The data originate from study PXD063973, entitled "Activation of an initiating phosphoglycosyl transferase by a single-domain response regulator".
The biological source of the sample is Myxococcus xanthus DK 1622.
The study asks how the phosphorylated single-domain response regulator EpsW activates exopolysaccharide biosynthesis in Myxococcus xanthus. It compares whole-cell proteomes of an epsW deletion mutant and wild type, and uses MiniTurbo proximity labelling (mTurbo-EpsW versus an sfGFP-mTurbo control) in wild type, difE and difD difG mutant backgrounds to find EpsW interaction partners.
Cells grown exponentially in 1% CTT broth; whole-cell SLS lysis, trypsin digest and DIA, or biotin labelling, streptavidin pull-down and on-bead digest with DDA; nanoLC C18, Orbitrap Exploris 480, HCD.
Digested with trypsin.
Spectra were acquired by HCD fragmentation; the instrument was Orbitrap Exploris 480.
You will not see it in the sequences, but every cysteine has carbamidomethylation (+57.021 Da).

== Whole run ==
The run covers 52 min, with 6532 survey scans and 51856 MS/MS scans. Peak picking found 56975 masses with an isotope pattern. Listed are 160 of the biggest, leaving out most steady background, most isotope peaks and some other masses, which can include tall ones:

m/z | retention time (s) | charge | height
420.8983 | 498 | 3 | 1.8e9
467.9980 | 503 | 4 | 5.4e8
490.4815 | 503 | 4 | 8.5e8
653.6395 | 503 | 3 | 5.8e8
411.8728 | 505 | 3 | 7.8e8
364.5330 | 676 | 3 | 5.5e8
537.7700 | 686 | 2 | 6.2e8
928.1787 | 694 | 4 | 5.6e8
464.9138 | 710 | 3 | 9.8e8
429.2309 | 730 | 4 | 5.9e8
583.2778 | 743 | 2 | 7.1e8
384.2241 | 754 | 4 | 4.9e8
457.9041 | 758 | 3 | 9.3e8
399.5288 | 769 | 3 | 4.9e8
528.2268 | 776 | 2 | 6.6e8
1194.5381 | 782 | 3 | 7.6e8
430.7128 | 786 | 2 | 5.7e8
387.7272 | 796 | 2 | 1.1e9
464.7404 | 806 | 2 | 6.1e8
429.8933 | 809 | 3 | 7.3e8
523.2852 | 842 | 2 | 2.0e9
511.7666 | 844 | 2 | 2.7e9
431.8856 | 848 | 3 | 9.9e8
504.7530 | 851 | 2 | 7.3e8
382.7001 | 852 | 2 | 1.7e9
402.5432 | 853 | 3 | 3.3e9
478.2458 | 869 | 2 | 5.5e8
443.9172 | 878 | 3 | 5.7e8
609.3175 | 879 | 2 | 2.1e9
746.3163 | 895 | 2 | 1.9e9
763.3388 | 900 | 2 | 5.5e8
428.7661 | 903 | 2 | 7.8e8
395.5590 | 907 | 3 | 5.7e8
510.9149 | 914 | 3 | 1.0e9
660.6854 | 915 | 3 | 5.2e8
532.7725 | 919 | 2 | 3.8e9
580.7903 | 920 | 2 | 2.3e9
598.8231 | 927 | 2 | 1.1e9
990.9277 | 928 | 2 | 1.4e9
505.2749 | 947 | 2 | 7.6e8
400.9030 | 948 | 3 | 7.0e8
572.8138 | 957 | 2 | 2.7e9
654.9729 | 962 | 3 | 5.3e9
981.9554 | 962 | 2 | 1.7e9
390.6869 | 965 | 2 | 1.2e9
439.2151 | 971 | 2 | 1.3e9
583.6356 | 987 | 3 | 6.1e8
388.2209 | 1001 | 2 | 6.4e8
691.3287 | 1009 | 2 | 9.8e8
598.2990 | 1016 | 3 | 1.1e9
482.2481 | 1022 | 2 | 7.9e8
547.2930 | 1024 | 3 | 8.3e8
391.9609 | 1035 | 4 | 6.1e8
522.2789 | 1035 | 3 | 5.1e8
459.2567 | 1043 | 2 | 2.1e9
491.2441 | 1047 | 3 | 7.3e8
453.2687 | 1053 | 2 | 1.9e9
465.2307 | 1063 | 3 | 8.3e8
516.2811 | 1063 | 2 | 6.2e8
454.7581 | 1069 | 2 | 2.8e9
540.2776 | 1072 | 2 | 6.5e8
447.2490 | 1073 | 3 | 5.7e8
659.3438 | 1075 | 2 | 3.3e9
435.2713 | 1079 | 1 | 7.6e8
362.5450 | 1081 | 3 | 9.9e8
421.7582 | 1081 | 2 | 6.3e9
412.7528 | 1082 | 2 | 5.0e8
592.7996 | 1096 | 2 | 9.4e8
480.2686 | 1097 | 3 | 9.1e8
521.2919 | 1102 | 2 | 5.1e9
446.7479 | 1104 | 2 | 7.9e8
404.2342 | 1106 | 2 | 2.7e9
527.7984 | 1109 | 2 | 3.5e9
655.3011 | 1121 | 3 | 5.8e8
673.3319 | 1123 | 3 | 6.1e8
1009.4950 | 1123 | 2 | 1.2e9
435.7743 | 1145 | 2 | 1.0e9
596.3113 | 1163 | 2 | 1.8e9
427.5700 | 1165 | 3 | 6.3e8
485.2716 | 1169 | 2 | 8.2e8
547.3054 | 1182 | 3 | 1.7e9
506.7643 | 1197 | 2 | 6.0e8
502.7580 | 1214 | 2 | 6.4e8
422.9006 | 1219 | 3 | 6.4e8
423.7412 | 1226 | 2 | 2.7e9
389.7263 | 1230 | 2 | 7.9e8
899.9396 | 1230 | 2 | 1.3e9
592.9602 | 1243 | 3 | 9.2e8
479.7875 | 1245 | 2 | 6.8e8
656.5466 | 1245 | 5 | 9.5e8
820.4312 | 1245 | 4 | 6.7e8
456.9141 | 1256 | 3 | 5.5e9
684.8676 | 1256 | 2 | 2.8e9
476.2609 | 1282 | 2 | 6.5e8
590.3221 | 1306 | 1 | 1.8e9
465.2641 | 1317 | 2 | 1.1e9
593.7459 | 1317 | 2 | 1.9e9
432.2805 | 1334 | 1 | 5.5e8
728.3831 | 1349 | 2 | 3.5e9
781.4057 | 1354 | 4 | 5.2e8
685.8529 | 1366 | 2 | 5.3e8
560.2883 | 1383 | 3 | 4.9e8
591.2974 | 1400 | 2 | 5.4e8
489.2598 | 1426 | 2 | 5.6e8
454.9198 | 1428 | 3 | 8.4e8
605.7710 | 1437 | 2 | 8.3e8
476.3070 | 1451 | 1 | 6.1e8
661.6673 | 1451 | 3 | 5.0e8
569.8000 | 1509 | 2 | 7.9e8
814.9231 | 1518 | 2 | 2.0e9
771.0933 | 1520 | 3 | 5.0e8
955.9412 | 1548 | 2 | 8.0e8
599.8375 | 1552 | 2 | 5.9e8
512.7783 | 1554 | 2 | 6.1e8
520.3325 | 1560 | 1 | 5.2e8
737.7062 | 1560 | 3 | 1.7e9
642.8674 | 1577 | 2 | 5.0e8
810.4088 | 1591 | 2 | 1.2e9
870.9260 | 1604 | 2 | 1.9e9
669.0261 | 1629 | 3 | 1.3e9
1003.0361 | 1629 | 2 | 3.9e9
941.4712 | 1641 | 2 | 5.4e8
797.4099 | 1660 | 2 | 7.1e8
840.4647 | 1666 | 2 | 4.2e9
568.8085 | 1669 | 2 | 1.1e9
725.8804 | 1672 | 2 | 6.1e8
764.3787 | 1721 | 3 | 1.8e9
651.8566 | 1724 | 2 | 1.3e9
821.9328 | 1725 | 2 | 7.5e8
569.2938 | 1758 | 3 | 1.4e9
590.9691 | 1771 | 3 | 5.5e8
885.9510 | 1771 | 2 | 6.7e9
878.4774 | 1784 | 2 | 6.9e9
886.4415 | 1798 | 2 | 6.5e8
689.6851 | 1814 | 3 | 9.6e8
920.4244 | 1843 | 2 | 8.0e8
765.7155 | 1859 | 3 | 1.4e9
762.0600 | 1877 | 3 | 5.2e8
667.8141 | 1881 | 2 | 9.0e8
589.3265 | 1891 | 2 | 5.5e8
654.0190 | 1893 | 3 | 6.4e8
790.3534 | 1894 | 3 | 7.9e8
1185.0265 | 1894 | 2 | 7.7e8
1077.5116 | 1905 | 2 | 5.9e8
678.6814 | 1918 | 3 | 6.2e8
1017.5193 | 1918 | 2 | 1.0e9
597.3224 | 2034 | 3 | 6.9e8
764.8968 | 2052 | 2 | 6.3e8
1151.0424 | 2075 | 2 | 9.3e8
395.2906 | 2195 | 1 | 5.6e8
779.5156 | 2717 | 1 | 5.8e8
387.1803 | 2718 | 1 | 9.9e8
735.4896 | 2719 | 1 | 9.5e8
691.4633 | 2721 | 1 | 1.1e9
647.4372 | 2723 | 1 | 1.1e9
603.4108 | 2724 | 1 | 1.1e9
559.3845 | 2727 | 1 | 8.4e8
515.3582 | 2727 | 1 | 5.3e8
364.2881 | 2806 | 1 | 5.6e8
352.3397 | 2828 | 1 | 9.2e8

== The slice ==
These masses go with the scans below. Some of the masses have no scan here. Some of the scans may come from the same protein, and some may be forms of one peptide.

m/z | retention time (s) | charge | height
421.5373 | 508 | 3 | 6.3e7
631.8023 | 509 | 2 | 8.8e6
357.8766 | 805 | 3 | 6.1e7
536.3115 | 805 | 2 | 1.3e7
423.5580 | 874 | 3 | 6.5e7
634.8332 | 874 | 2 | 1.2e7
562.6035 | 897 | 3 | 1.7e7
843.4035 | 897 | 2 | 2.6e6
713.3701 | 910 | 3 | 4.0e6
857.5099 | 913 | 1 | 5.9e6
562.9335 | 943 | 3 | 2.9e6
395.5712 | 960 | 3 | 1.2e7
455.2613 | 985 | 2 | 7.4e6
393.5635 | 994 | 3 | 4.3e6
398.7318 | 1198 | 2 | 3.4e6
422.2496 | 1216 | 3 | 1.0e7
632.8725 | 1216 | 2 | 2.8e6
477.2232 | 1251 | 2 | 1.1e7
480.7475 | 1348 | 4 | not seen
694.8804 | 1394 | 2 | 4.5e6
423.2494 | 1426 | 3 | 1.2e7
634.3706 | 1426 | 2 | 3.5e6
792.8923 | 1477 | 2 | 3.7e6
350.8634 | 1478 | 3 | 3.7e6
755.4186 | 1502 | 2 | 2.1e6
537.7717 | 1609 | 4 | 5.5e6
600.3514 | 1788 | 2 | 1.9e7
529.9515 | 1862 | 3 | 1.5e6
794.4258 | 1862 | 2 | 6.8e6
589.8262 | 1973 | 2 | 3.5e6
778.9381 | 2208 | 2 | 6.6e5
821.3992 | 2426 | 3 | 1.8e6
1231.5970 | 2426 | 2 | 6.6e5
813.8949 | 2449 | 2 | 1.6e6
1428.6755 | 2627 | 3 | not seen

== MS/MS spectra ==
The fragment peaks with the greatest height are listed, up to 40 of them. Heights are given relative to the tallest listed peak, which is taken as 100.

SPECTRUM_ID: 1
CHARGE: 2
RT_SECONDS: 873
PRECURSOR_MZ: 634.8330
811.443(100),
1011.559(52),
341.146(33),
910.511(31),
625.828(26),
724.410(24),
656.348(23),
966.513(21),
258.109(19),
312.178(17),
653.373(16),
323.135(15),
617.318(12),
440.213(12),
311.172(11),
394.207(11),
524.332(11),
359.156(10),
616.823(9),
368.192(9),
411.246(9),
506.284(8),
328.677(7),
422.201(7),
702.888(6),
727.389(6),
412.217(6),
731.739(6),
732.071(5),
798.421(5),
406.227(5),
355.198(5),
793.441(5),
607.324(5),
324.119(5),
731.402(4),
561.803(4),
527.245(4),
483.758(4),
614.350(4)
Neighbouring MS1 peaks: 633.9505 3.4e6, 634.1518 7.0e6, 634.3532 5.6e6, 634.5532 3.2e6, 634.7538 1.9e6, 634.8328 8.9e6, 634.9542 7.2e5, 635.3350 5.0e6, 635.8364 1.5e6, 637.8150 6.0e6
Peak assignments:
  312.178 y2+ +HR
  411.246 y3+ +V
  524.332 y4+ +L
  653.373 y5+ +E
  724.410 y6+ +A
  811.443 y7+ +S
  406.227 y7++
  910.511 y8+ +V
  1011.559 y9+ +T
  506.284 y9++
  258.109 b2+ +EQ
  359.156 b3+ +T
  561.803 y10-NH3++
  341.146 b3-H2O+
  440.213 b4-H2O+
  527.245 b5-H2O+
  625.828 p-H2O++
Candidates:
1. EQTVSAELVHR (99%)
From: General secretion pathway protein A (MXAN_5765, Q1D0C1)
Apparently also in the isolation window: AAPAAPAAQPKPPAPAPEKPAAAKPAAAPAQAGGR [z=5] - b4+ 311.172, y7+ 656.348, y8+ 727.389, y9+ 798.421, y11+ 966.513

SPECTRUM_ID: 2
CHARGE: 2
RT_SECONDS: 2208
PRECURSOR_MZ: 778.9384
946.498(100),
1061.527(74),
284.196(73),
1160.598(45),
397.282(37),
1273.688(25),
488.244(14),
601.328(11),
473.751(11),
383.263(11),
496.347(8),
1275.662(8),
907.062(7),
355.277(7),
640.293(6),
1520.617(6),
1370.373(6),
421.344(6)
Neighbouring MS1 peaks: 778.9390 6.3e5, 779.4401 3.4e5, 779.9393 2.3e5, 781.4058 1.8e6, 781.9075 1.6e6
Peak assignments:
  488.244 y4+
  601.328 y5+ +L
  946.498 y8+ +PTF
  473.751 y8++
  1061.527 y9+ +D
  1160.598 y10+ +V
  1273.688 y11+ +L
  284.196 b3+ +GLI
  397.282 b4+ +L
  496.347 b5+ +V
Candidates:
1. GLILVDPTFLSPER (90%)
From: Hydrolase, alpha/beta fold family (MXAN_7435, Q1CVN3)

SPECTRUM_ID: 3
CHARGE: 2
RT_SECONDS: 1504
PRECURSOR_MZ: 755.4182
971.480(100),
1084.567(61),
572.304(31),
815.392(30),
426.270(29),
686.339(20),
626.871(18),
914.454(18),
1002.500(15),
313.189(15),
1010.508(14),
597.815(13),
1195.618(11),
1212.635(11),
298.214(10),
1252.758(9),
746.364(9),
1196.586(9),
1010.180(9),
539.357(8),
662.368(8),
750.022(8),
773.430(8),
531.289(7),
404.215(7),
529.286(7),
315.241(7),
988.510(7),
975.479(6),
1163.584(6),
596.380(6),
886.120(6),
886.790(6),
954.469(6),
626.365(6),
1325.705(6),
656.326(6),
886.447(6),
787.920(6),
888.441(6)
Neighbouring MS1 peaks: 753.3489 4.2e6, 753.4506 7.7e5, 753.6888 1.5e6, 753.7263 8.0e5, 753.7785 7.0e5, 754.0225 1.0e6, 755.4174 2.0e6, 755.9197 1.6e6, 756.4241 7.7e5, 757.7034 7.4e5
Peak assignments:
  404.215 y3+ +QEK
  572.304 y5+ +PA
  686.339 y6+ +N
  815.392 y7+ +E
  914.454 y8+ +V
  971.480 y9+ +G
  1084.567 y10+ +L
  1212.635 y11+ +Q
  1325.705 y12+ +L
  298.214 b3+ +IAL
  426.270 b4+ +Q
  539.357 b5+ +L
  596.380 b6+ +G
  954.469 y9-NH3+
  597.815 y11-H2O++
  313.189 internal ALQ
Candidates:
1. IALQLGVENPAQEK (99%)
From: General secretion pathway protein A (MXAN_5765, Q1D0C1)

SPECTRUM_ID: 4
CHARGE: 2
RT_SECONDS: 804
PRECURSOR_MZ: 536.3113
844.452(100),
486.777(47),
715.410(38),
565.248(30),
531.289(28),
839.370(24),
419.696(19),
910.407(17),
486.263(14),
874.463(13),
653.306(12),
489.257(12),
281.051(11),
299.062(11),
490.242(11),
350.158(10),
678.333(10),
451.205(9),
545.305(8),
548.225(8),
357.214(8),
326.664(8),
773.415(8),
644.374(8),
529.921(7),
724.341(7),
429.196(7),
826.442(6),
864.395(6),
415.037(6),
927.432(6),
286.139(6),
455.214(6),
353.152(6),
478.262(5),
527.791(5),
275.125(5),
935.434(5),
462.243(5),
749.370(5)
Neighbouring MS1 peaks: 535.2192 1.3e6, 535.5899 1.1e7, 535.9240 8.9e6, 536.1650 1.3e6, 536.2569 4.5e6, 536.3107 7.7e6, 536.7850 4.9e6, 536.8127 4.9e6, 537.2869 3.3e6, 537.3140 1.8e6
Peak assignments:
  545.305 y4+
  715.410 y6+ +GL
  844.452 y7+ +E
  486.777 y8++ +K
  357.214 b3+ +VKE
  826.442 y7-H2O+
  478.262 y8-NH3++
  429.196 internal EGLE
Candidates:
1. VKEGLEQLR (99%)
From: Uncharacterized protein (MXAN_6673, Q1CXT3)
Apparently also in the isolation window: QLQHYADALNTHHG [z=3] - y3+ 350.158, y4+ 451.205, y5+ 565.248, y6+ 678.333, y7+ 749.370, y8+ 864.395, b8+ 927.432, y9+ 935.434

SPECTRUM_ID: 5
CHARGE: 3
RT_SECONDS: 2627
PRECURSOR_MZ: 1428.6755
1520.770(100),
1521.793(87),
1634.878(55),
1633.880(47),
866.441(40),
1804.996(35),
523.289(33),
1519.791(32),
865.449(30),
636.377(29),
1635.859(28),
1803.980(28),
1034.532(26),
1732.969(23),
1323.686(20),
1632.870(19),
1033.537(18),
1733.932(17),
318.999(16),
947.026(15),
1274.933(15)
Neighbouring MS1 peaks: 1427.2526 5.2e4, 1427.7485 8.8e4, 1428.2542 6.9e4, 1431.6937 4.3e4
Peak assignments: none made
Candidates: no confident match

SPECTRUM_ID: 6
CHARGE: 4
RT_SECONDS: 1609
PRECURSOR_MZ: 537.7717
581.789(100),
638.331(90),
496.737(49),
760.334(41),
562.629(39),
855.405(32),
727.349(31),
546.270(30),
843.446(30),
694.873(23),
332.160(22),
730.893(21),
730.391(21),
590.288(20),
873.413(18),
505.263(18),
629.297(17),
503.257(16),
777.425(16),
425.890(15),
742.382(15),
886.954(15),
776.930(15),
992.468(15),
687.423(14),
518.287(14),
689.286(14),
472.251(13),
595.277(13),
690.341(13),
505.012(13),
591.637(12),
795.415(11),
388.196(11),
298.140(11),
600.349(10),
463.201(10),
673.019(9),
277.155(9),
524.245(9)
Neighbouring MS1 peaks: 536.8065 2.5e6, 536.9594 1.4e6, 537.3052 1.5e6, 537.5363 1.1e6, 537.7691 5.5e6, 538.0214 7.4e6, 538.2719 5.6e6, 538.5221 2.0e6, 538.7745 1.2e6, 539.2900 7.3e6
Peak assignments:
  503.257 y5+
  590.288 y6+ +S
  727.349 y7+ +H
  855.405 y8+ +Q
  992.468 y9+ +H
  496.737 y9++
  546.270 y10++ +V
  581.789 y11++ +A
  388.196 y11+++
  638.331 y12++ +L
  425.890 y12+++
  694.873 y13++ +L
  730.391 y14++ +A
  843.446 y16++ +PE
  562.629 y16+++
  886.954 y17++ +S
  591.637 y17+++
  673.019 y19+++ +PF
  505.012 y19++++
  463.201 b4+
  760.334 b7+ +PEA
  873.413 b8+ +L
  298.140 internal PEA
  332.160 internal PFS
  629.297 internal PFSPEA
  505.263 y19++++ 13C
  730.893 y14++ 13C
Candidates:
1. MPFSPEALLAVHQHSSGSPR (99%)
From: General secretion pathway protein A (MXAN_5765, Q1D0C1)

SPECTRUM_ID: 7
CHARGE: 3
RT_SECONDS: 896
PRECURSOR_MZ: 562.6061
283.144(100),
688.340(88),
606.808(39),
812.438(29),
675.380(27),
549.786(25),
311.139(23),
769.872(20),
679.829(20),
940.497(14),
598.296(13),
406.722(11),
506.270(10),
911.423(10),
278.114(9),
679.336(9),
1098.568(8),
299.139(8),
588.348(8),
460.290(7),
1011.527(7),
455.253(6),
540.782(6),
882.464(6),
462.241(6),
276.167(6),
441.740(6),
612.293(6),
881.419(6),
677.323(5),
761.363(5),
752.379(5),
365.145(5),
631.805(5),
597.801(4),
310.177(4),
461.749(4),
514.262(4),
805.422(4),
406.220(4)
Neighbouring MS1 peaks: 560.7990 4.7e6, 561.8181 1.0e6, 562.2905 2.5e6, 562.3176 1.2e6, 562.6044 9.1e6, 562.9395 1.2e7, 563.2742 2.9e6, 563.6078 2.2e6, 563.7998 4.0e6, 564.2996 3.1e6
Peak assignments:
  276.167 y2+ +TR
  460.290 y4+ +AL
  588.348 y5+ +Q
  675.380 y6+ +S
  812.438 y7+ +H
  406.722 y7++
  940.497 y8+ +Q
  1011.527 y9+ +A
  506.270 y9++
  1098.568 y10+ +S
  549.786 y10++
  606.808 y11++ +N
  688.340 y12++ +Y
  769.872 y13++ +Y
  311.139 b2+ +FY
  461.749 y8-H2O++
  462.241 y8-NH3++
  540.782 y10-H2O++
  597.801 y11-H2O++
  598.296 y11-NH3++
  679.336 y12-H2O++
  679.829 y12-NH3++
  761.363 y13-NH3++
  283.144 a2+
  278.114 internal YN
  365.145 internal YNS
Candidates:
1. FYYNSAQHSQALTR (99%)
From: General secretion pathway protein A (MXAN_5765, Q1D0C1)
Apparently also in the isolation window: LRDEYKQDVDIYK [z=3] - y2+ 310.177, b4+ 514.262, b5+ 677.323, y6+ 752.379, b6+ 805.422

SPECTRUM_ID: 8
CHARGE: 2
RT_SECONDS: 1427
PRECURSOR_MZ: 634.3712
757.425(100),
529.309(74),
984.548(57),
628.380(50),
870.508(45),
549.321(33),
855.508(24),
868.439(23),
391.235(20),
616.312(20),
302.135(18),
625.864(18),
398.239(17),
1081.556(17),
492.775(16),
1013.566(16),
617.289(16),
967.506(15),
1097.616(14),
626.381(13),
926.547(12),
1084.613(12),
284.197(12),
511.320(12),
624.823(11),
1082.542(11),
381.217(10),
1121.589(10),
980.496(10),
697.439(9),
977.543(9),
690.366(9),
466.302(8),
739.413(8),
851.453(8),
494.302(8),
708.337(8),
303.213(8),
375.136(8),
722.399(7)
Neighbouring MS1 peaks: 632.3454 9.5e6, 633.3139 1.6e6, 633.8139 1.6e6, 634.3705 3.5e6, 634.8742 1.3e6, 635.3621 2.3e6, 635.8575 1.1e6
Peak assignments:
  303.213 y2+ +RK
  529.309 y4+ +PE
  628.380 y5+ +V
  757.425 y6+ +E
  870.508 y7+ +L
  984.548 y8+ +N
  492.775 y8++
  1097.616 y9+ +L
  549.321 y9++
  284.197 b3+ +GLL
  398.239 b4+ +N
  511.320 b5+ +L
  739.413 y6-H2O+
  967.506 y8-NH3+
  381.217 b4-NH3+
  494.302 b5-NH3+
  722.399 b7-NH3+
  625.864 p-NH3++
Candidates:
1. GLLNLEVPERK (99%)
From: General secretion pathway protein A (MXAN_5765, Q1D0C1)
Apparently also in the isolation window: ALASAGTAGALLPR [z=2] - y7+ 697.439, y9+ 855.508, y10+ 926.547, y11+ 1013.566, y12+ 1084.613

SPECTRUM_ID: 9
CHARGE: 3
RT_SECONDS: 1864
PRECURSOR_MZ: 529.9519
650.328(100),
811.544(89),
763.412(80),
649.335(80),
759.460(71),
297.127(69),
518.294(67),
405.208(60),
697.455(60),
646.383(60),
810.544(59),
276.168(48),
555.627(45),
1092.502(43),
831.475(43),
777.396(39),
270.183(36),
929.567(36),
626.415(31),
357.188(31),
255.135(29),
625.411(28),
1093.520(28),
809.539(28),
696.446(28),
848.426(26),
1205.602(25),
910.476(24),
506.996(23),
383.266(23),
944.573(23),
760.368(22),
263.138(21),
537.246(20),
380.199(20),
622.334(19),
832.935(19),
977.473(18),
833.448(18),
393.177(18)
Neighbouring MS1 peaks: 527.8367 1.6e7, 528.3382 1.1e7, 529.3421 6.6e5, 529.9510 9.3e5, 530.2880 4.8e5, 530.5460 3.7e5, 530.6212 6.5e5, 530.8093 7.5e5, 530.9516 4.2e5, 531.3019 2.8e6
Peak assignments:
  276.168 y2+ +TR
  405.208 y3+ +E
  518.294 y4+ +L
  649.335 y5+ +M
  777.396 y6+ +Q
  848.426 y7+ +A
  977.473 y8+ +E
  1092.502 y9+ +D
  1205.602 y10+ +I
  270.183 b3+ +AVV
  383.266 b4+ +L
  760.368 y6-NH3+
  380.199 y6-H2O++
Candidates:
1. AVVLIDEAQMLETR (99%)
From: General secretion pathway protein A (MXAN_5765, Q1D0C1)

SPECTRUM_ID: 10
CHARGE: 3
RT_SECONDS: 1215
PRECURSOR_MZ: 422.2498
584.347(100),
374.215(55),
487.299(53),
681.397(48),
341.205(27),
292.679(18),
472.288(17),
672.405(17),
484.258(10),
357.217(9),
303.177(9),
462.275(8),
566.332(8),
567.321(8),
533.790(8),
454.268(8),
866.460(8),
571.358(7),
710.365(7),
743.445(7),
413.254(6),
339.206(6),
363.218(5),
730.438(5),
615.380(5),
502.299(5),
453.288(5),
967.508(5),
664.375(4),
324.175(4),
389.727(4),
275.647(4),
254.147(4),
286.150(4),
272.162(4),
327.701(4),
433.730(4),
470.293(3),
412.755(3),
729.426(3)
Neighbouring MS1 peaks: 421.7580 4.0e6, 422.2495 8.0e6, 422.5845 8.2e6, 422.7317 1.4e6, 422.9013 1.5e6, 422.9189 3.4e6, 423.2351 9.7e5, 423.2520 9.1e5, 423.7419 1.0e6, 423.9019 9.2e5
Peak assignments:
  303.177 y2+ +QR
  374.215 y3+ +A
  487.299 y4+ +L
  584.347 b5+
  292.679 b5++
  681.397 b6+ +P
  341.205 b6++
  389.727 b7++ +P
  286.150 y2-NH3+
  339.206 b3-NH3+
  566.332 b5-H2O+
  567.321 b5-NH3+
  664.375 b6-NH3+
  357.217 internal KLD
  454.268 internal KLDP
Candidates:
1. NLKLDPPLAQR (99%)
From: General secretion pathway protein A (MXAN_5765, Q1D0C1)

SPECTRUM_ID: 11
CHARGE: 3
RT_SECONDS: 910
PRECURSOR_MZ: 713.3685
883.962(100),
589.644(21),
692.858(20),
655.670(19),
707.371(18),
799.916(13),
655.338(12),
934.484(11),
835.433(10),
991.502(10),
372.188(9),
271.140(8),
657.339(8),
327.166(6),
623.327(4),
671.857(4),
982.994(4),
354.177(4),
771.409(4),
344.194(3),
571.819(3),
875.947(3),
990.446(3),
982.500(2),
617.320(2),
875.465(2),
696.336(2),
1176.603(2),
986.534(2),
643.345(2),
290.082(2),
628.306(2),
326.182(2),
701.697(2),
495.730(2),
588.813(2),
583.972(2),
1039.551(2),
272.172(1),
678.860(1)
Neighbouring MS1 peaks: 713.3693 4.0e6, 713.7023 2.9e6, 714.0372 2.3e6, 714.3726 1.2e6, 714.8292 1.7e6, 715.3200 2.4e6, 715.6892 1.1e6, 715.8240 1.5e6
Peak assignments:
  272.172 y2+ +PR
  986.534 y10+
  571.819 y11++ +R
  671.857 y13++ +AE
  707.371 y14++ +A
  771.409 y15++ +Q
  799.916 y16++ +G
  835.433 y17++ +A
  883.962 y18++ +P
  934.484 y19++ +T
  623.327 y19+++
  991.502 y20++ +N
  271.140 b3+ +GVN
  372.188 b4+ +T
  982.500 b21++
  982.994 y20-NH3++
  354.177 b4-H2O+
  344.194 a4+
  327.166 internal TPAG
Candidates:
1. GVNTPAGQAAERPSASASTLPR (99%)
From: General secretion pathway protein A (MXAN_5765, Q1D0C1)

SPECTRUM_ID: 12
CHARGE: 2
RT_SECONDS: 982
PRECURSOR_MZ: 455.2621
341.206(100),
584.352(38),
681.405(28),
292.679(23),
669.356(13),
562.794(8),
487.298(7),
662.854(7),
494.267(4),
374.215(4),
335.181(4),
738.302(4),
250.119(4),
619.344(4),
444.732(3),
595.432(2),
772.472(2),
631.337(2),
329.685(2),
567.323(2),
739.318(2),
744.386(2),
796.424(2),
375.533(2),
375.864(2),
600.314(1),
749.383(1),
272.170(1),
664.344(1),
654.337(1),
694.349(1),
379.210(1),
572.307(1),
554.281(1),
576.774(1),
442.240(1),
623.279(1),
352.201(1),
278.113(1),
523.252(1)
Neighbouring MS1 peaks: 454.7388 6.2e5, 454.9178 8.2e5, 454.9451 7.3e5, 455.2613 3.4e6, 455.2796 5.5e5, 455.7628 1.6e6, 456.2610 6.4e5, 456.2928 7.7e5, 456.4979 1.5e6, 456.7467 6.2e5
Peak assignments:
  374.215 y3+ +AQR
  487.298 y4+ +L
  584.352 y5+ +P
  292.679 y5++
  681.405 y6+ +P
  341.206 y6++
  796.424 y7+ +D
  567.323 y5-NH3+
Candidates:
1. LDPPLAQR (99%)
From: General secretion pathway protein A (MXAN_5765, Q1D0C1)

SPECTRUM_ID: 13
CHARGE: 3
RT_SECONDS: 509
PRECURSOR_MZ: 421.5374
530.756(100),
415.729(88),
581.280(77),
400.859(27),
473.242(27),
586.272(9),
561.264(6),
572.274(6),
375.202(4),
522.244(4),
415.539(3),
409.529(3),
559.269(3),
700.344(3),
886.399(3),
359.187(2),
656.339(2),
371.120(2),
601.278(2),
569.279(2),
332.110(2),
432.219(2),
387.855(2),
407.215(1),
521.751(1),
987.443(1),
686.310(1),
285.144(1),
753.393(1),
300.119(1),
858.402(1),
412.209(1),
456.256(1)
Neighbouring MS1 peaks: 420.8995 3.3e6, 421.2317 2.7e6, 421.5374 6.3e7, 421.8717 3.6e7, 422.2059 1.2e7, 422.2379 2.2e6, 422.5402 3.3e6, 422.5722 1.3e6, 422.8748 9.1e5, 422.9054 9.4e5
Peak assignments:
  375.202 y3+ +AER
  561.264 y5+ +GE
  359.187 y6++ +R
  415.729 y7++ +L
  473.242 y8++ +D
  530.756 y9++ +D
  581.280 y10++ +T
  387.855 y10+++
  700.344 y6-NH3+
  407.215 y7-NH3++
  521.751 y9-H2O++
  522.244 y9-NH3++
  572.274 y10-H2O++
  300.119 b3-H2O+
  415.539 p-H2O+++
  332.110 internal TDD
  456.256 internal LRGE
Candidates:
1. TTDDLRGEAER (99%)
From: Uncharacterized protein (MXAN_6673, Q1CXT3)

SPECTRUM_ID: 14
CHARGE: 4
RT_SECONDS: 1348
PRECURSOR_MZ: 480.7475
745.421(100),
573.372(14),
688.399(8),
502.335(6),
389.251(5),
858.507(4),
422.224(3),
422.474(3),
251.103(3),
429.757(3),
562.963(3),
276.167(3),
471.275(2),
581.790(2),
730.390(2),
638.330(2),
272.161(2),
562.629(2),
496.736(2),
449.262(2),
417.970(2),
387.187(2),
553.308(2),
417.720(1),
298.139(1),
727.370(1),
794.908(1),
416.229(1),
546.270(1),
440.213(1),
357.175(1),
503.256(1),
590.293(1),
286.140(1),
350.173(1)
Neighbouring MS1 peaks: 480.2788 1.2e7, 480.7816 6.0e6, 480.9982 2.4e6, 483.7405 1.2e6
Against scan 6, the neutral mass is about 228.10 Da lighter. Shared peaks include scan 6's y5+, y6+, y9++, y10++, y11++, y12++, y14++ and y16+++.
Peak assignments:
  416.229 y4+
  503.256 y5+ +S
  590.293 y6+ +S
  496.736 y9++ +HQH
  546.270 y10++ +V
  581.790 y11++ +A
  638.330 y12++ +L
  730.390 y14++ +AL
  794.908 y15++ +E
  562.629 y16+++ +P
  422.224 y16++++
  422.474 y16++++ 13C
  562.963 y16+++ 13C
Candidates:
1. FSPEALLAVHQHSSGSPR (90%)
From: General secretion pathway protein A (MXAN_5765, Q1D0C1)

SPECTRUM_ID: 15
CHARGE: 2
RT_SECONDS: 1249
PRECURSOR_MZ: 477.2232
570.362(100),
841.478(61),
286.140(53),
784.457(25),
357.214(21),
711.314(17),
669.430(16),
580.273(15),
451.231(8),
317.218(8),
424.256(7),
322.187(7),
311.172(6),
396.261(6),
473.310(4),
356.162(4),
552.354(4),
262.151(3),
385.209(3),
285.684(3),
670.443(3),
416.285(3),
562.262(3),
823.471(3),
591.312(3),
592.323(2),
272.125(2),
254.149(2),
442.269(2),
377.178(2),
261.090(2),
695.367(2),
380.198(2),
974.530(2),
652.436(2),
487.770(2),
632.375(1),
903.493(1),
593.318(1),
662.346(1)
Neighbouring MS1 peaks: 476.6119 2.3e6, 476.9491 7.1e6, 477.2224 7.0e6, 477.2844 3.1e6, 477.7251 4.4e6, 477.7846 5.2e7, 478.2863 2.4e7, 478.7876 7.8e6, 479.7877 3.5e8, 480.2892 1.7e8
Peak assignments:
  322.187 y2+ +FR
  451.231 y3+ +E
  580.273 y4+ +E
  711.314 y5+ +M
  356.162 y5++
  562.262 y4-H2O+
Candidates:
1. ELMEEFR (90%)
From: General secretion pathway protein A (MXAN_5765, Q1D0C1)
Apparently also in the isolation window: LGDVPGVGIK [z=2] - b3+ 286.140, y3+ 317.218, b4+ 385.209, y4+ 416.285, y5+ 473.310, y6+ 570.362, y7+ 669.430, y8+ 784.457, y9+ 841.478

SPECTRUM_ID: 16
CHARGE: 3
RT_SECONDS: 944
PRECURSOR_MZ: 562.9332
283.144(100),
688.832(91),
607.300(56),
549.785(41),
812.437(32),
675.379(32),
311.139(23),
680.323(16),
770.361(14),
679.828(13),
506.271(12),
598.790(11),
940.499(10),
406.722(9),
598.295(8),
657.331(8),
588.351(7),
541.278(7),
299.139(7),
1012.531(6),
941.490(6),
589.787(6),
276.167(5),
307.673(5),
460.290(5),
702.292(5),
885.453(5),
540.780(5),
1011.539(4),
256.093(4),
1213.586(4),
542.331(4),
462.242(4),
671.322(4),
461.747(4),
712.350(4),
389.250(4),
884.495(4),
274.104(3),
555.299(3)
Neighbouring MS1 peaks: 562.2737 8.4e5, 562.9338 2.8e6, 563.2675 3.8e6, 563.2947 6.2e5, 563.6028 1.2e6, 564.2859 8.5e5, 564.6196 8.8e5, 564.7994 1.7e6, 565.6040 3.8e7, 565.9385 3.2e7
Compared with scan 7, the neutral mass is about 0.98 Da heavier. Recurring here: scan 7's y5+, y6+, y7+, y7++, y8+, y9+, y9++ and y10++. Shifted by that mass, divided by the ion's charge: scan 7's y11++ to 607.300, y12++ to 688.832, y13++ to 770.361.
Peak assignments:
  276.167 y2+ +TR
  389.250 y3+ +L
  460.290 y4+ +A
  588.351 y5+ +Q
  675.379 y6+ +S
  812.437 y7+ +H
  406.722 y7++
  940.499 y8+ +Q
  1011.539 y9+ +A
  506.271 y9++
  549.785 y10++ +S
  1213.586 y11+ +N(deam)
  607.300 y11++
  688.832 y12++ +Y
  770.361 y13++ +Y
  311.139 b2+ +FY
  461.747 y8-H2O++
  462.242 y8-NH3++
  540.780 y10-H2O++
  541.278 y10-NH3++
  598.295 y11-H2O++
  598.790 y11-NH3++
  679.828 y12-H2O++
  680.323 y12-NH3++
  283.144 a2+
  256.093 internal N(deam)SA-H2O
  274.104 internal N(deam)SA
Candidates:
1. FYYN(deam)SAQHSQALTR (99%)
From: General secretion pathway protein A (MXAN_5765, Q1D0C1)

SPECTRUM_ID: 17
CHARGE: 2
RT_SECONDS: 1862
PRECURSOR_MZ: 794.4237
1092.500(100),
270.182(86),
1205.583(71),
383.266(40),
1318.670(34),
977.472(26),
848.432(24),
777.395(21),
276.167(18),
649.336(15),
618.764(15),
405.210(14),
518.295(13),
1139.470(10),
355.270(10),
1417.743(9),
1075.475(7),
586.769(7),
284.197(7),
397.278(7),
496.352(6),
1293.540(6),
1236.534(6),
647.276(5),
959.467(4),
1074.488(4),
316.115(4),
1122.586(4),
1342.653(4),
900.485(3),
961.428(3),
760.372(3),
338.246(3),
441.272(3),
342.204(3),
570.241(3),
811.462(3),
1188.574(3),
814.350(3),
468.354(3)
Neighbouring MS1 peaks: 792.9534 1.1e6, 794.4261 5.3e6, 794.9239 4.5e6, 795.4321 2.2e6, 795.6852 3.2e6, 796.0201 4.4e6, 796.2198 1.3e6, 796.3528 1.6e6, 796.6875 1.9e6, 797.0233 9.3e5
The same neutral mass as scan 9, in a different charge state and at about the same time. Shared peaks include scan 9's y3+, y4+, y5+, y6+, y7+, y8+, y9+ and y10+.
Peak assignments:
  276.167 y2+ +TR
  405.210 y3+ +E
  518.295 y4+ +L
  649.336 y5+ +M
  777.395 y6+ +Q
  848.432 y7+ +A
  977.472 y8+ +E
  1092.500 y9+ +D
  1205.583 y10+ +I
  1318.670 y11+ +L
  1417.743 y12+ +V
  270.182 b3+ +AVV
  383.266 b4+ +L
  496.352 b5+ +I
  811.462 b8+ +DEA
  760.372 y6-NH3+
  959.467 y8-H2O+
  1074.488 y9-H2O+
  1075.475 y9-NH3+
  355.270 a4+
  468.354 a5+
  316.115 internal DEA
  342.204 internal LID
  441.272 internal VLID
Candidates:
1. AVVLIDEAQMLETR (99%)
From: General secretion pathway protein A (MXAN_5765, Q1D0C1)

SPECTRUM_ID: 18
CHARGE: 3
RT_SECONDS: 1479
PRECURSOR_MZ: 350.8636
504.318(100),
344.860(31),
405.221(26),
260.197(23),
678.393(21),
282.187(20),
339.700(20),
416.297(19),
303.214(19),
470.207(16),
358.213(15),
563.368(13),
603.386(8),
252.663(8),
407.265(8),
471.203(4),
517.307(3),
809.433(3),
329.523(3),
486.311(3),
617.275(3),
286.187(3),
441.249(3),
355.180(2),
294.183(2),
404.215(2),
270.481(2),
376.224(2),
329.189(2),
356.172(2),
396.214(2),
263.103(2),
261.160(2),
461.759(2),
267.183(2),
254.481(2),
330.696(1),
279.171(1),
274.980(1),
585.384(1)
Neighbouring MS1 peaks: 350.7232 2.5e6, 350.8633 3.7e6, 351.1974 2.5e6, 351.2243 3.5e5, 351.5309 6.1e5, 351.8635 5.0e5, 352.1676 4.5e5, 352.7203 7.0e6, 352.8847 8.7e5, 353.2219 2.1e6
Peak assignments:
  303.214 y2+ +KR
  416.297 y3+ +L
  563.368 y4+ +F
  282.187 y4++
  678.393 y5+ +D
  339.700 y5++
  809.433 y6+ +M
  405.221 y6++
  270.481 y6+++
  461.759 y7++ +L
  286.187 y2-NH3+
  330.696 y5-H2O++
  396.214 y6-H2O++
  355.180 b3-H2O+
  470.207 b4-H2O+
  617.275 b5-H2O+
  344.860 p-H2O+++
  261.160 internal FL
  263.103 internal DF
Candidates:
1. QLMDFLKR (99%)
From: Uncharacterized protein (MXAN_6673, Q1CXT3)

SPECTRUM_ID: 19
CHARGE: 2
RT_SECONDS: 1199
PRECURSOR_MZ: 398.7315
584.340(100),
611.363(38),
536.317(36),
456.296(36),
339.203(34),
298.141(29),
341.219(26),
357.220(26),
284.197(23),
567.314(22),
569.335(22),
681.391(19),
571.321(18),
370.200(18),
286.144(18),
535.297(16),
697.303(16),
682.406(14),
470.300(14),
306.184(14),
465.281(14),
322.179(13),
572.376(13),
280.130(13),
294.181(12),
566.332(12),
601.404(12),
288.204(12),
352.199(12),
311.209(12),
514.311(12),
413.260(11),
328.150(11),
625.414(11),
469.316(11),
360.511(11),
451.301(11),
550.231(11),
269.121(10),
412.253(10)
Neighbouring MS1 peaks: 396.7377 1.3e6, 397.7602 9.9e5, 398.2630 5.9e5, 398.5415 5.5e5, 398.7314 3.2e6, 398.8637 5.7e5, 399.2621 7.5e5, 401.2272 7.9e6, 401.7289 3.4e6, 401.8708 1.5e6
Peak assignments:
  328.150 y3+ +DPP
  569.335 y5+ +KL
  682.406 y6+ +L
  469.316 b4+
  584.340 b5+ +D
  681.391 b6+ +P
  339.203 b3-NH3+
  451.301 b4-H2O+
  566.332 b5-H2O+
  567.314 b5-NH3+
  470.300 internal LKLD
Candidates:
1. NLKLDPP (98%)
From: General secretion pathway protein A (MXAN_5765, Q1D0C1)

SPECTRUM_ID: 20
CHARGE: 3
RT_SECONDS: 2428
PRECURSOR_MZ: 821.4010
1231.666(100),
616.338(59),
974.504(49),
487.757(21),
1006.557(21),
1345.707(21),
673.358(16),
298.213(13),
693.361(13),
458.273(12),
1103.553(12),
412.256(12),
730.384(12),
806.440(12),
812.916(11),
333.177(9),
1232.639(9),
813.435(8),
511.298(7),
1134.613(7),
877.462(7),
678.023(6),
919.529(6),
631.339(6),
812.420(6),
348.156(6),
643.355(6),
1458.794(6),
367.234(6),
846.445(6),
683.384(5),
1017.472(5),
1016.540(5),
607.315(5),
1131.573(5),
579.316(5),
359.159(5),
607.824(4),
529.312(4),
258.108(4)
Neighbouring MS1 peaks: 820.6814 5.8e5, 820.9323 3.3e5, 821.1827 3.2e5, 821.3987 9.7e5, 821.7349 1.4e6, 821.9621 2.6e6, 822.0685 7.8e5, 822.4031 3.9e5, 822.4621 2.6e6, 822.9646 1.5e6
Peak assignments:
  458.273 y4+
  529.312 y5+ +A
  643.355 y6+ +N
  730.384 y7+ +S
  877.462 y8+ +F
  974.504 y9+ +P
  487.757 y9++
  1103.553 y10+ +E
  1017.472 b8+
  511.298 y5-H2O+
  348.156 b3-H2O+
  359.159 internal TQE
Candidates:
1. TTYLDFFELTQEPFSNAPVSR (90%)
From: General secretion pathway protein A (MXAN_5765, Q1D0C1)
Apparently also in the isolation window: ALLNPQSLLNFVDAK [z=2] - b3+ 298.213, y3+ 333.177, b4+ 412.256, y5+ 579.316, y6+ 693.361, y7+ 806.440, y8+ 919.529, y9+ 1006.557, y10+ 1134.613, y11+ 1231.666, y12+ 1345.707, y13+ 1458.794

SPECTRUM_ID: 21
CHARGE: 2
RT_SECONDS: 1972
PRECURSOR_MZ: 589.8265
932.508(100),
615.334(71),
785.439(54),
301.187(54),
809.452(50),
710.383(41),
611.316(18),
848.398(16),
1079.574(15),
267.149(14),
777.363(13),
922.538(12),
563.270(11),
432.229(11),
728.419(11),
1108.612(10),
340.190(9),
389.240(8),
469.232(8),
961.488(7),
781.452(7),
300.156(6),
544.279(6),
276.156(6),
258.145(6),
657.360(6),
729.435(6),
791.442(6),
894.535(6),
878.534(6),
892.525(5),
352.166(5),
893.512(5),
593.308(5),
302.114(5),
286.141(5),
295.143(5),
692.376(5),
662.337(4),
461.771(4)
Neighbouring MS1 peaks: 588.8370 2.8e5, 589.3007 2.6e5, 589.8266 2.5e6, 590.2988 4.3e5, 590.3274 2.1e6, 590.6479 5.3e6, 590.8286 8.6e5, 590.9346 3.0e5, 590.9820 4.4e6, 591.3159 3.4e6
Peak assignments:
  276.156 y2+ +EK
  389.240 y3+ +I
  615.334 y5+ +PE
  728.419 y6+ +L
  785.439 y7+ +G
  932.508 y8+ +F
  1079.574 y9+ +F
  258.145 y2-H2O+
  267.149 internal FF-CO
  295.143 internal FF
  352.166 internal FFG
  469.232 internal PEIE
Candidates:
1. VFFGLPEIEK (99%)
From: General secretion pathway protein A (MXAN_5765, Q1D0C1)

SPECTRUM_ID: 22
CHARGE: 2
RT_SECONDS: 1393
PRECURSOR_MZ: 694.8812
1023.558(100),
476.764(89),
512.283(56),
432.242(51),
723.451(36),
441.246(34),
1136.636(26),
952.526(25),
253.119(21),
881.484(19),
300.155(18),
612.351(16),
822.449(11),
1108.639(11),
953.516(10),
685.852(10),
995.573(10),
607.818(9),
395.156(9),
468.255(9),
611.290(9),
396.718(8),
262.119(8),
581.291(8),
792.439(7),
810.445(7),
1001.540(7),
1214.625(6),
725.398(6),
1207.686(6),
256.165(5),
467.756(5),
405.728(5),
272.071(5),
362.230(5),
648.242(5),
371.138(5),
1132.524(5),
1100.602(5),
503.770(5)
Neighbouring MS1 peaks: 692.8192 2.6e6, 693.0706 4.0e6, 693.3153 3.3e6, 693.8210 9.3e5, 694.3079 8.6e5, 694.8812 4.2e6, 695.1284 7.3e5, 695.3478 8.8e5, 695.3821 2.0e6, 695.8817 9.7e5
Peak assignments: none made
Candidates: unassigned

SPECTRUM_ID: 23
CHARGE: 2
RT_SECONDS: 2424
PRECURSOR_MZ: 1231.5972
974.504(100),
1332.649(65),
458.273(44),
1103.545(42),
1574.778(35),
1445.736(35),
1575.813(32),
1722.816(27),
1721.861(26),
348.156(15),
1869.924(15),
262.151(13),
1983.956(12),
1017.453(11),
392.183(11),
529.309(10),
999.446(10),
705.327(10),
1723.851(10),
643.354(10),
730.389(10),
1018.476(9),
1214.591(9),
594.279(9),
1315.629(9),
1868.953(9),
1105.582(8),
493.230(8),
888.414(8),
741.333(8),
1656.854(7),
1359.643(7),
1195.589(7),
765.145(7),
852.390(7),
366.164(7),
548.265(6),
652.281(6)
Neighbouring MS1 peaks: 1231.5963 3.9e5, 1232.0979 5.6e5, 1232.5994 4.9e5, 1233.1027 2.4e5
The same neutral mass as scan 20, in a different charge state and at about the same time. Shared peaks include scan 20's b8+, y4+, y5+, y6+, y7+, y9+ and y10+.
Peak assignments:
  262.151 y2+ +SR
  458.273 y4+ +PV
  529.309 y5+ +A
  643.354 y6+ +N
  730.389 y7+ +S
  974.504 y9+ +PF
  1103.545 y10+ +E
  1332.649 y12+ +TQ
  1445.736 y13+ +L
  1574.778 y14+ +E
  1721.861 y15+ +F
  1983.956 y17+ +DF
  366.164 b3+ +TTY
  594.279 b5+ +LD
  888.414 b7+ +FF
  1017.453 b8+ +E
  1359.643 b11+ +LTQ
  1214.591 y11-NH3+
  1315.629 y12-NH3+
  348.156 b3-H2O+
  999.446 b8-H2O+
  392.183 internal YLD
  493.230 internal TYLD
Candidates:
1. TTYLDFFELTQEPFSNAPVSR (99%)
From: General secretion pathway protein A (MXAN_5765, Q1D0C1)

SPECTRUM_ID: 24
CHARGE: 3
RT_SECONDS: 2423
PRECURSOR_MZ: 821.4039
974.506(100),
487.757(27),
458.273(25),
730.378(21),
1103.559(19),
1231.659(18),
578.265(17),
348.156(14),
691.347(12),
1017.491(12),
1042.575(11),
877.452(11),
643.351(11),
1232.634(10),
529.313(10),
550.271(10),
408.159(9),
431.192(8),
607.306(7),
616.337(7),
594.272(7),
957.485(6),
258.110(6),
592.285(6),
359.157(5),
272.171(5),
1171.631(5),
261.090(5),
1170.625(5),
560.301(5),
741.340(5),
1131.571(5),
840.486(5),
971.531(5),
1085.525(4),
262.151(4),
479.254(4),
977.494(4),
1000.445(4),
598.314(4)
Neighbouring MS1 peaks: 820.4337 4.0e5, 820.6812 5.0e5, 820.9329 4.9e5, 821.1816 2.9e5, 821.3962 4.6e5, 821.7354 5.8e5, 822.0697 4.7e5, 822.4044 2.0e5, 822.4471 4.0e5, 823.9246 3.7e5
The same precursor as scan 20 and at about the same time. The peaks in common include scan 20's y4+, y5+, y6+, y7+, y8+, y9+, y9++ and y10+.
Peak assignments:
  262.151 y2+ +SR
  458.273 y4+ +PV
  529.313 y5+ +A
  643.351 y6+ +N
  730.378 y7+ +S
  877.452 y8+ +F
  974.506 y9+ +P
  487.757 y9++
  1103.559 y10+ +E
  479.254 b4+
  594.272 b5+ +D
  741.340 b6+ +F
  957.485 y9-NH3+
  1085.525 y10-H2O+
  607.306 y11-H2O++
  348.156 b3-H2O+
  258.110 internal QE
  359.157 internal TQE
Candidates:
1. TTYLDFFELTQEPFSNAPVSR (99%)
From: General secretion pathway protein A (MXAN_5765, Q1D0C1)

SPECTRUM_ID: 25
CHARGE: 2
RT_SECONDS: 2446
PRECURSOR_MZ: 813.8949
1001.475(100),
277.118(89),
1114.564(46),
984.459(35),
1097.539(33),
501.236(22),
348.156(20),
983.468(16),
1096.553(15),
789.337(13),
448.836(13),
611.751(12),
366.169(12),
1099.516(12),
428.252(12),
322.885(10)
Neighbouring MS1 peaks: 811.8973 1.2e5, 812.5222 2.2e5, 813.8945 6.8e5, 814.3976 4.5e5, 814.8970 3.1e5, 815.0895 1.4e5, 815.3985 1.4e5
Peak assignments:
  366.169 y3+ +EAF
  428.252 b4+
  1001.475 b9+
  1114.564 b10+ +L
  348.156 y3-H2O+
  983.468 b9-H2O+
  984.459 b9-NH3+
  1096.553 b10-H2O+
  1097.539 b10-NH3+
  277.118 internal FE
Candidates:
1. VINTLCDNALFEAF (90%)
From: General secretion pathway protein A (MXAN_5765, Q1D0C1)

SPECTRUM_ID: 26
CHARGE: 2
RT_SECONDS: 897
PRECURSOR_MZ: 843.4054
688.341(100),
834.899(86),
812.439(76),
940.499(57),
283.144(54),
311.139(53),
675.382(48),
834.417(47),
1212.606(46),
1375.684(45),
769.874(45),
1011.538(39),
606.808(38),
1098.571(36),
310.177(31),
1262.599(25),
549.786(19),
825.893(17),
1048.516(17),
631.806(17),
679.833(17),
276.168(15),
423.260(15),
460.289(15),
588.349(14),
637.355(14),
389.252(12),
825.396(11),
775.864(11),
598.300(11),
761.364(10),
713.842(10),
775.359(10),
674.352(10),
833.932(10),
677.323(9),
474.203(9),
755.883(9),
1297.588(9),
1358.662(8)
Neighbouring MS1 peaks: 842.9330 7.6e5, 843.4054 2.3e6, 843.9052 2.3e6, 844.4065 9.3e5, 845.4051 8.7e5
The same neutral mass as scan 7, in a different charge state and at about the same time. Recurring here: that scan's y7+, y8+, y9+, y10+, y10++, y11++, y12++ and y13++.
Peak assignments:
  276.168 y2+ +TR
  389.252 y3+ +L
  460.289 y4+ +A
  588.349 y5+ +Q
  675.382 y6+ +S
  812.439 y7+ +H
  940.499 y8+ +Q
  1011.538 y9+ +A
  1098.571 y10+ +S
  549.786 y10++
  1212.606 y11+ +N
  606.808 y11++
  1375.684 y12+ +Y
  688.341 y12++
  769.874 y13++ +Y
  311.139 b2+ +FY
  474.203 b3+ +Y
  598.300 y11-NH3++
  1358.662 y12-NH3+
  679.833 y12-NH3++
  761.364 y13-NH3++
  283.144 a2+
  834.899 p-NH3++
Candidates:
1. FYYNSAQHSQALTR (99%)
From: General secretion pathway protein A (MXAN_5765, Q1D0C1)
Apparently also in the isolation window: LRDEYKQDVDIYK [z=2] - y2+ 310.177, y3+ 423.260, y5+ 637.355, b5+ 677.323, b8+ 1048.516, b10+ 1262.599

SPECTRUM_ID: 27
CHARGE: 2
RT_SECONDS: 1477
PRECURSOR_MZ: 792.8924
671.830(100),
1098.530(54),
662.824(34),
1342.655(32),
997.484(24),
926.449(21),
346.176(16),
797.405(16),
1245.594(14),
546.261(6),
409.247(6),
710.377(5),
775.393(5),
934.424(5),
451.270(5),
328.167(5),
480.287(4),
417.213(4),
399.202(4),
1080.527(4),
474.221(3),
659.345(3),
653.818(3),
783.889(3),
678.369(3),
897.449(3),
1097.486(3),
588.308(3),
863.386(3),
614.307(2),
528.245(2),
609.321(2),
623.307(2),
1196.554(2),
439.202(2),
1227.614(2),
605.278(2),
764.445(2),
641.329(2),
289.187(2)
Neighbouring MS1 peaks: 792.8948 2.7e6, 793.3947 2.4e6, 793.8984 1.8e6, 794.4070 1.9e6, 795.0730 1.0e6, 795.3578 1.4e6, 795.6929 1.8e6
Peak assignments:
  409.247 y3+ +YVK
  480.287 y4+ +A
  609.321 y5+ +E
  710.377 y6+ +T
  797.405 y7+ +S
  399.202 y7++
  926.449 y8+ +E
  997.484 y9+ +A
  1098.530 y10+ +T
  1245.594 y11+ +F
  623.307 y11++
  1342.655 y12+ +P
  671.830 y12++
  588.308 b5+
  659.345 b6+ +A
  1080.527 y10-H2O+
  614.307 y11-H2O++
  662.824 y12-H2O++
  641.329 b6-H2O+
  783.889 p-H2O++
  328.167 internal PFT-H2O
  346.176 internal PFT
  417.213 internal PFTA
  546.261 internal PFTAE
Candidates:
1. LEPFTAESTEAYVK (99%)
From: General secretion pathway protein A (MXAN_5765, Q1D0C1)

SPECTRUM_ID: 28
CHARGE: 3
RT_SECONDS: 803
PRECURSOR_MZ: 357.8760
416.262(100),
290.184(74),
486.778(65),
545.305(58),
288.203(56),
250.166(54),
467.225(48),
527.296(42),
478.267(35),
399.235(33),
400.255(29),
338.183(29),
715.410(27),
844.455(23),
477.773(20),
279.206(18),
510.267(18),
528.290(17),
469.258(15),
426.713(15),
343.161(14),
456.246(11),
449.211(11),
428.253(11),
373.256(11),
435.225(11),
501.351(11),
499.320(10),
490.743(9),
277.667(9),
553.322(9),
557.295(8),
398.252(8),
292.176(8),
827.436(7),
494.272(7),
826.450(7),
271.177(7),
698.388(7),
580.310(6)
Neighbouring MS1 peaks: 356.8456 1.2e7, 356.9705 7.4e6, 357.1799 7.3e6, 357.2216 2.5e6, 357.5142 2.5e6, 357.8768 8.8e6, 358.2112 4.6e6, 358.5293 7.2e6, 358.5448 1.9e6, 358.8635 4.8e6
The same neutral mass as scan 4, in a different charge state and at about the same time. The peaks in common include that scan's y4+, y6+, y7+ and y8++.
Peak assignments:
  288.203 y2+ +LR
  416.262 y3+ +Q
  545.305 y4+ +E
  715.410 y6+ +GL
  844.455 y7+ +E
  486.778 y8++ +K
  271.177 y2-NH3+
  398.252 y3-H2O+
  399.235 y3-NH3+
  527.296 y4-H2O+
  698.388 y6-NH3+
  826.450 y7-H2O+
  477.773 y8-H2O++
  478.267 y8-NH3++
  428.253 internal KEGL
Candidates:
1. VKEGLEQLR (99%)
From: Uncharacterized protein (MXAN_6673, Q1CXT3)

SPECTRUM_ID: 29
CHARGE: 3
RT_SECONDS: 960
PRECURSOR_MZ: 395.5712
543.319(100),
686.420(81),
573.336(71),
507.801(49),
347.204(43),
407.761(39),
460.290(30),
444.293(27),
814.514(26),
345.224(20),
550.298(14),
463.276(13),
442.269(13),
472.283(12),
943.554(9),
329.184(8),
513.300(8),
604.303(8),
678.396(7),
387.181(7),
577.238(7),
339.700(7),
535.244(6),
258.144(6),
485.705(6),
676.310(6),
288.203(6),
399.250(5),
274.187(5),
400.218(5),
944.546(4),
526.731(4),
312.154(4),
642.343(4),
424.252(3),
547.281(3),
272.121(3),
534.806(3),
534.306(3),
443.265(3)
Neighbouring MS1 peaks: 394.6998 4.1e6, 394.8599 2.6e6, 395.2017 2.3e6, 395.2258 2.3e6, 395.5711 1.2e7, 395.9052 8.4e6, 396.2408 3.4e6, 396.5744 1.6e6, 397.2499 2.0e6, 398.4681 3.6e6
Peak assignments:
  274.187 y2+ +VR
  345.224 y3+ +A
  444.293 y4+ +V
  573.336 y5+ +E
  686.420 y6+ +I
  814.514 y7+ +K
  407.761 y7++
  943.554 y8+ +E
  472.283 y8++
  507.801 y9++ +A
  543.319 y10++ +A
  399.250 y7-NH3++
  463.276 y8-H2O++
  534.806 y10-NH3++
  258.144 internal EK
  329.184 internal AEK
  400.218 internal AAEK
  442.269 internal AEKI
Candidates:
1. VAAEKIEVAVR (99%)
From: Uncharacterized protein (MXAN_6673, Q1CXT3)

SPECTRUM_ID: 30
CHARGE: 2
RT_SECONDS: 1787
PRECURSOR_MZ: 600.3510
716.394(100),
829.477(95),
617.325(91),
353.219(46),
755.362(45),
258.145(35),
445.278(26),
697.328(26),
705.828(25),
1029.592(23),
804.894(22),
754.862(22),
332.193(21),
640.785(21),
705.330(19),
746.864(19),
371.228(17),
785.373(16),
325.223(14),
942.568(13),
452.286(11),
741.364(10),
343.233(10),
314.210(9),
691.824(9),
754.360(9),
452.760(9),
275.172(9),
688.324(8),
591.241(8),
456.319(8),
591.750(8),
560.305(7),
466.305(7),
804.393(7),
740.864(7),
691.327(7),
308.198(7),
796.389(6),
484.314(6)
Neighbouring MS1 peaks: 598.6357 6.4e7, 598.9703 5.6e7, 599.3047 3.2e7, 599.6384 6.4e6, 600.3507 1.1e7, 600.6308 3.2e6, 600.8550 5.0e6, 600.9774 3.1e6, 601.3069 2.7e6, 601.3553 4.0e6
Peak assignments:
  275.172 y3+ +AGK
  332.193 y4+ +G
  445.278 y5+ +I
  560.305 y6+ +D
  617.325 y7+ +G
  716.394 y8+ +V
  829.477 y9+ +L
  942.568 y10+ +I
  1029.592 y11+ +S
  258.145 b3+ +GLS
  371.228 b4+ +I
  484.314 b5+ +L
  353.219 b4-H2O+
  466.305 b5-H2O+
  343.233 a4+
  456.319 a5+
  314.210 internal LSI
Candidates:
1. GLSILVGDIGAGK (99%)
From: General secretion pathway protein A (MXAN_5765, Q1D0C1)

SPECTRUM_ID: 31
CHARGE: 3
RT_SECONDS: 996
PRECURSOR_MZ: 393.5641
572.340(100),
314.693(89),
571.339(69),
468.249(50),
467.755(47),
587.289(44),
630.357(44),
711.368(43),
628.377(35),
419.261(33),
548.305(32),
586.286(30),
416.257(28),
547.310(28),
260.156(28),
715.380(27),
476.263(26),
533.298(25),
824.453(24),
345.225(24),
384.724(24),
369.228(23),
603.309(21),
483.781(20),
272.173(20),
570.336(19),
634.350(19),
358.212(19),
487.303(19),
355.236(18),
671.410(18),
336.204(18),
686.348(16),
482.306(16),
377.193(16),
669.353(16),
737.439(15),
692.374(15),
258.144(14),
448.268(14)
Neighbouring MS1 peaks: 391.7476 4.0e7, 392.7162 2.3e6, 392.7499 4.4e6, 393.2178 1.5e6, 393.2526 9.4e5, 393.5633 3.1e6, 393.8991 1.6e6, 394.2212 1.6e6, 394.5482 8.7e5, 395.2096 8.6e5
Peak assignments:
  419.261 y4+
  548.305 y5+ +E
  711.368 y6+ +Y
  824.453 y7+ +I
  533.298 y9++ +LQ
  355.236 b3+ +LLQ
  467.755 y8-H2O++
  468.249 y8-NH3++
Candidates:
1. LLQIYESGKK (99%)
From: General secretion pathway protein A (MXAN_5765, Q1D0C1)

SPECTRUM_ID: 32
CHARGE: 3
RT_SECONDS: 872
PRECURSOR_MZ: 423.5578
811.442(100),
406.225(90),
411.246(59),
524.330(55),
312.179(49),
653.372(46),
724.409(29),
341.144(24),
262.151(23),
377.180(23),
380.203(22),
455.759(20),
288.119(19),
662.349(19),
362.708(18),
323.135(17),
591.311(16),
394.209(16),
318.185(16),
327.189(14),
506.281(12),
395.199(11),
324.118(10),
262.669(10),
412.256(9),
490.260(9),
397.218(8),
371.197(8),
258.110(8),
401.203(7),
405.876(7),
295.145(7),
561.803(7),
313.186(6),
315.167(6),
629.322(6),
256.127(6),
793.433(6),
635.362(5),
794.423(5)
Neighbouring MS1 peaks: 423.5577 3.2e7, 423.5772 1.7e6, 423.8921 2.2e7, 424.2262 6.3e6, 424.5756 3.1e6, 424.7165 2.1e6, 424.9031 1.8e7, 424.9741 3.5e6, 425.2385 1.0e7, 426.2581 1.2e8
Same neutral mass as scan 1, at another charge and at about the same time. The peaks in common include that scan's y2+, y3+, y4+, y5+, y6+, y7+, y7++ and y9++.
Peak assignments:
  312.179 y2+ +HR
  411.246 y3+ +V
  524.330 y4+ +L
  262.669 y4++
  653.372 y5+ +E
  327.189 y5++
  724.409 y6+ +A
  362.708 y6++
  811.442 y7+ +S
  406.225 y7++
  455.759 y8++ +V
  506.281 y9++ +T
  258.110 b2+ +EQ
  635.362 y5-H2O+
  318.185 y5-H2O++
  793.433 y7-H2O+
  397.218 y7-H2O++
  561.803 y10-NH3++
  341.144 b3-H2O+
  288.119 internal SAE
  401.203 internal SAEL
Candidates:
1. EQTVSAELVHR (99%)
From: General secretion pathway protein A (MXAN_5765, Q1D0C1)

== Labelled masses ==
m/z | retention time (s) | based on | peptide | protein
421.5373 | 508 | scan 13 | TTDDLRGEAER | Uncharacterized protein (Q1CXT3)
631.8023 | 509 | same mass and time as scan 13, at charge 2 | TTDDLRGEAER | Uncharacterized protein (Q1CXT3)
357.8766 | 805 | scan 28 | VKEGLEQLR | Uncharacterized protein (Q1CXT3)
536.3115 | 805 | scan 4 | VKEGLEQLR | Uncharacterized protein (Q1CXT3)
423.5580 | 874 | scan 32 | EQTVSAELVHR | General secretion pathway protein A (Q1D0C1)
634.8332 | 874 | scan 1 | EQTVSAELVHR | General secretion pathway protein A (Q1D0C1)
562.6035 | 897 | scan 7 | FYYNSAQHSQALTR | General secretion pathway protein A (Q1D0C1)
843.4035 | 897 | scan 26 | FYYNSAQHSQALTR | General secretion pathway protein A (Q1D0C1)
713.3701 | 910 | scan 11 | GVNTPAGQAAERPSASASTLPR | General secretion pathway protein A (Q1D0C1)
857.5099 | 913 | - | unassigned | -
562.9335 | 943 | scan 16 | FYYN(deam)SAQHSQALTR | General secretion pathway protein A (Q1D0C1)
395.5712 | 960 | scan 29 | VAAEKIEVAVR | Uncharacterized protein (Q1CXT3)
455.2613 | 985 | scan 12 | LDPPLAQR | General secretion pathway protein A (Q1D0C1)
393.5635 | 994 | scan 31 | LLQIYESGKK | General secretion pathway protein A (Q1D0C1)
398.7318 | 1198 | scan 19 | NLKLDPP | General secretion pathway protein A (Q1D0C1)
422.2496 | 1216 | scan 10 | NLKLDPPLAQR | General secretion pathway protein A (Q1D0C1)
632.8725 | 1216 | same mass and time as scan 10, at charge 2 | NLKLDPPLAQR | General secretion pathway protein A (Q1D0C1)
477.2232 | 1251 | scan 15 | ELMEEFR | General secretion pathway protein A (Q1D0C1)
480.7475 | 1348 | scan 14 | FSPEALLAVHQHSSGSPR | General secretion pathway protein A (Q1D0C1)
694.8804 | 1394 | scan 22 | unassigned | -
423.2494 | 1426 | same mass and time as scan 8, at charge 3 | GLLNLEVPERK | General secretion pathway protein A (Q1D0C1)
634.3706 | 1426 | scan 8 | GLLNLEVPERK | General secretion pathway protein A (Q1D0C1)
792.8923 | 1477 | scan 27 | LEPFTAESTEAYVK | General secretion pathway protein A (Q1D0C1)
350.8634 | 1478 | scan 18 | QLMDFLKR | Uncharacterized protein (Q1CXT3)
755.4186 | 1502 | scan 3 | IALQLGVENPAQEK | General secretion pathway protein A (Q1D0C1)
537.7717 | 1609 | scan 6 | MPFSPEALLAVHQHSSGSPR | General secretion pathway protein A (Q1D0C1)
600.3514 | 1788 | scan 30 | GLSILVGDIGAGK | General secretion pathway protein A (Q1D0C1)
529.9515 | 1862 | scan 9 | AVVLIDEAQMLETR | General secretion pathway protein A (Q1D0C1)
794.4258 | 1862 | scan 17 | AVVLIDEAQMLETR | General secretion pathway protein A (Q1D0C1)
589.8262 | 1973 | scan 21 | VFFGLPEIEK | General secretion pathway protein A (Q1D0C1)
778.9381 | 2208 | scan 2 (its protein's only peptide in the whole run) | GLILVDPTFLSPER | Hydrolase, alpha/beta fold family (Q1CVN3) (rests on one peptide)
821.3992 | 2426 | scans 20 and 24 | TTYLDFFELTQEPFSNAPVSR | General secretion pathway protein A (Q1D0C1)
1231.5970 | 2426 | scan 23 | TTYLDFFELTQEPFSNAPVSR | General secretion pathway protein A (Q1D0C1)
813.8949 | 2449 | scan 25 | VINTLCDNALFEAF | General secretion pathway protein A (Q1D0C1)
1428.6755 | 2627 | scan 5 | unassigned | -

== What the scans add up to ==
- Scans 1, 3, 6, 7, 8, 9, 10, 11, 12, 14, 15, 16, 17, 19, 20, 21, 23, 24, 25, 26, 27, 30, 31 and 32: 18 peptides of General secretion pathway protein A (MXAN_5765, Q1D0C1). These scans cover residues 2-36, 46-58, 95-108, 119-160, 165-185, 192-205, 216-249, 253-263 and 272-293 of its 314 residues.
- Scans 4, 13, 18, 28 and 29: 4 peptides of Uncharacterized protein (MXAN_6673, Q1CXT3). These scans cover residues 46-53, 61-71, 85-93 and 102-112 of its 207 residues.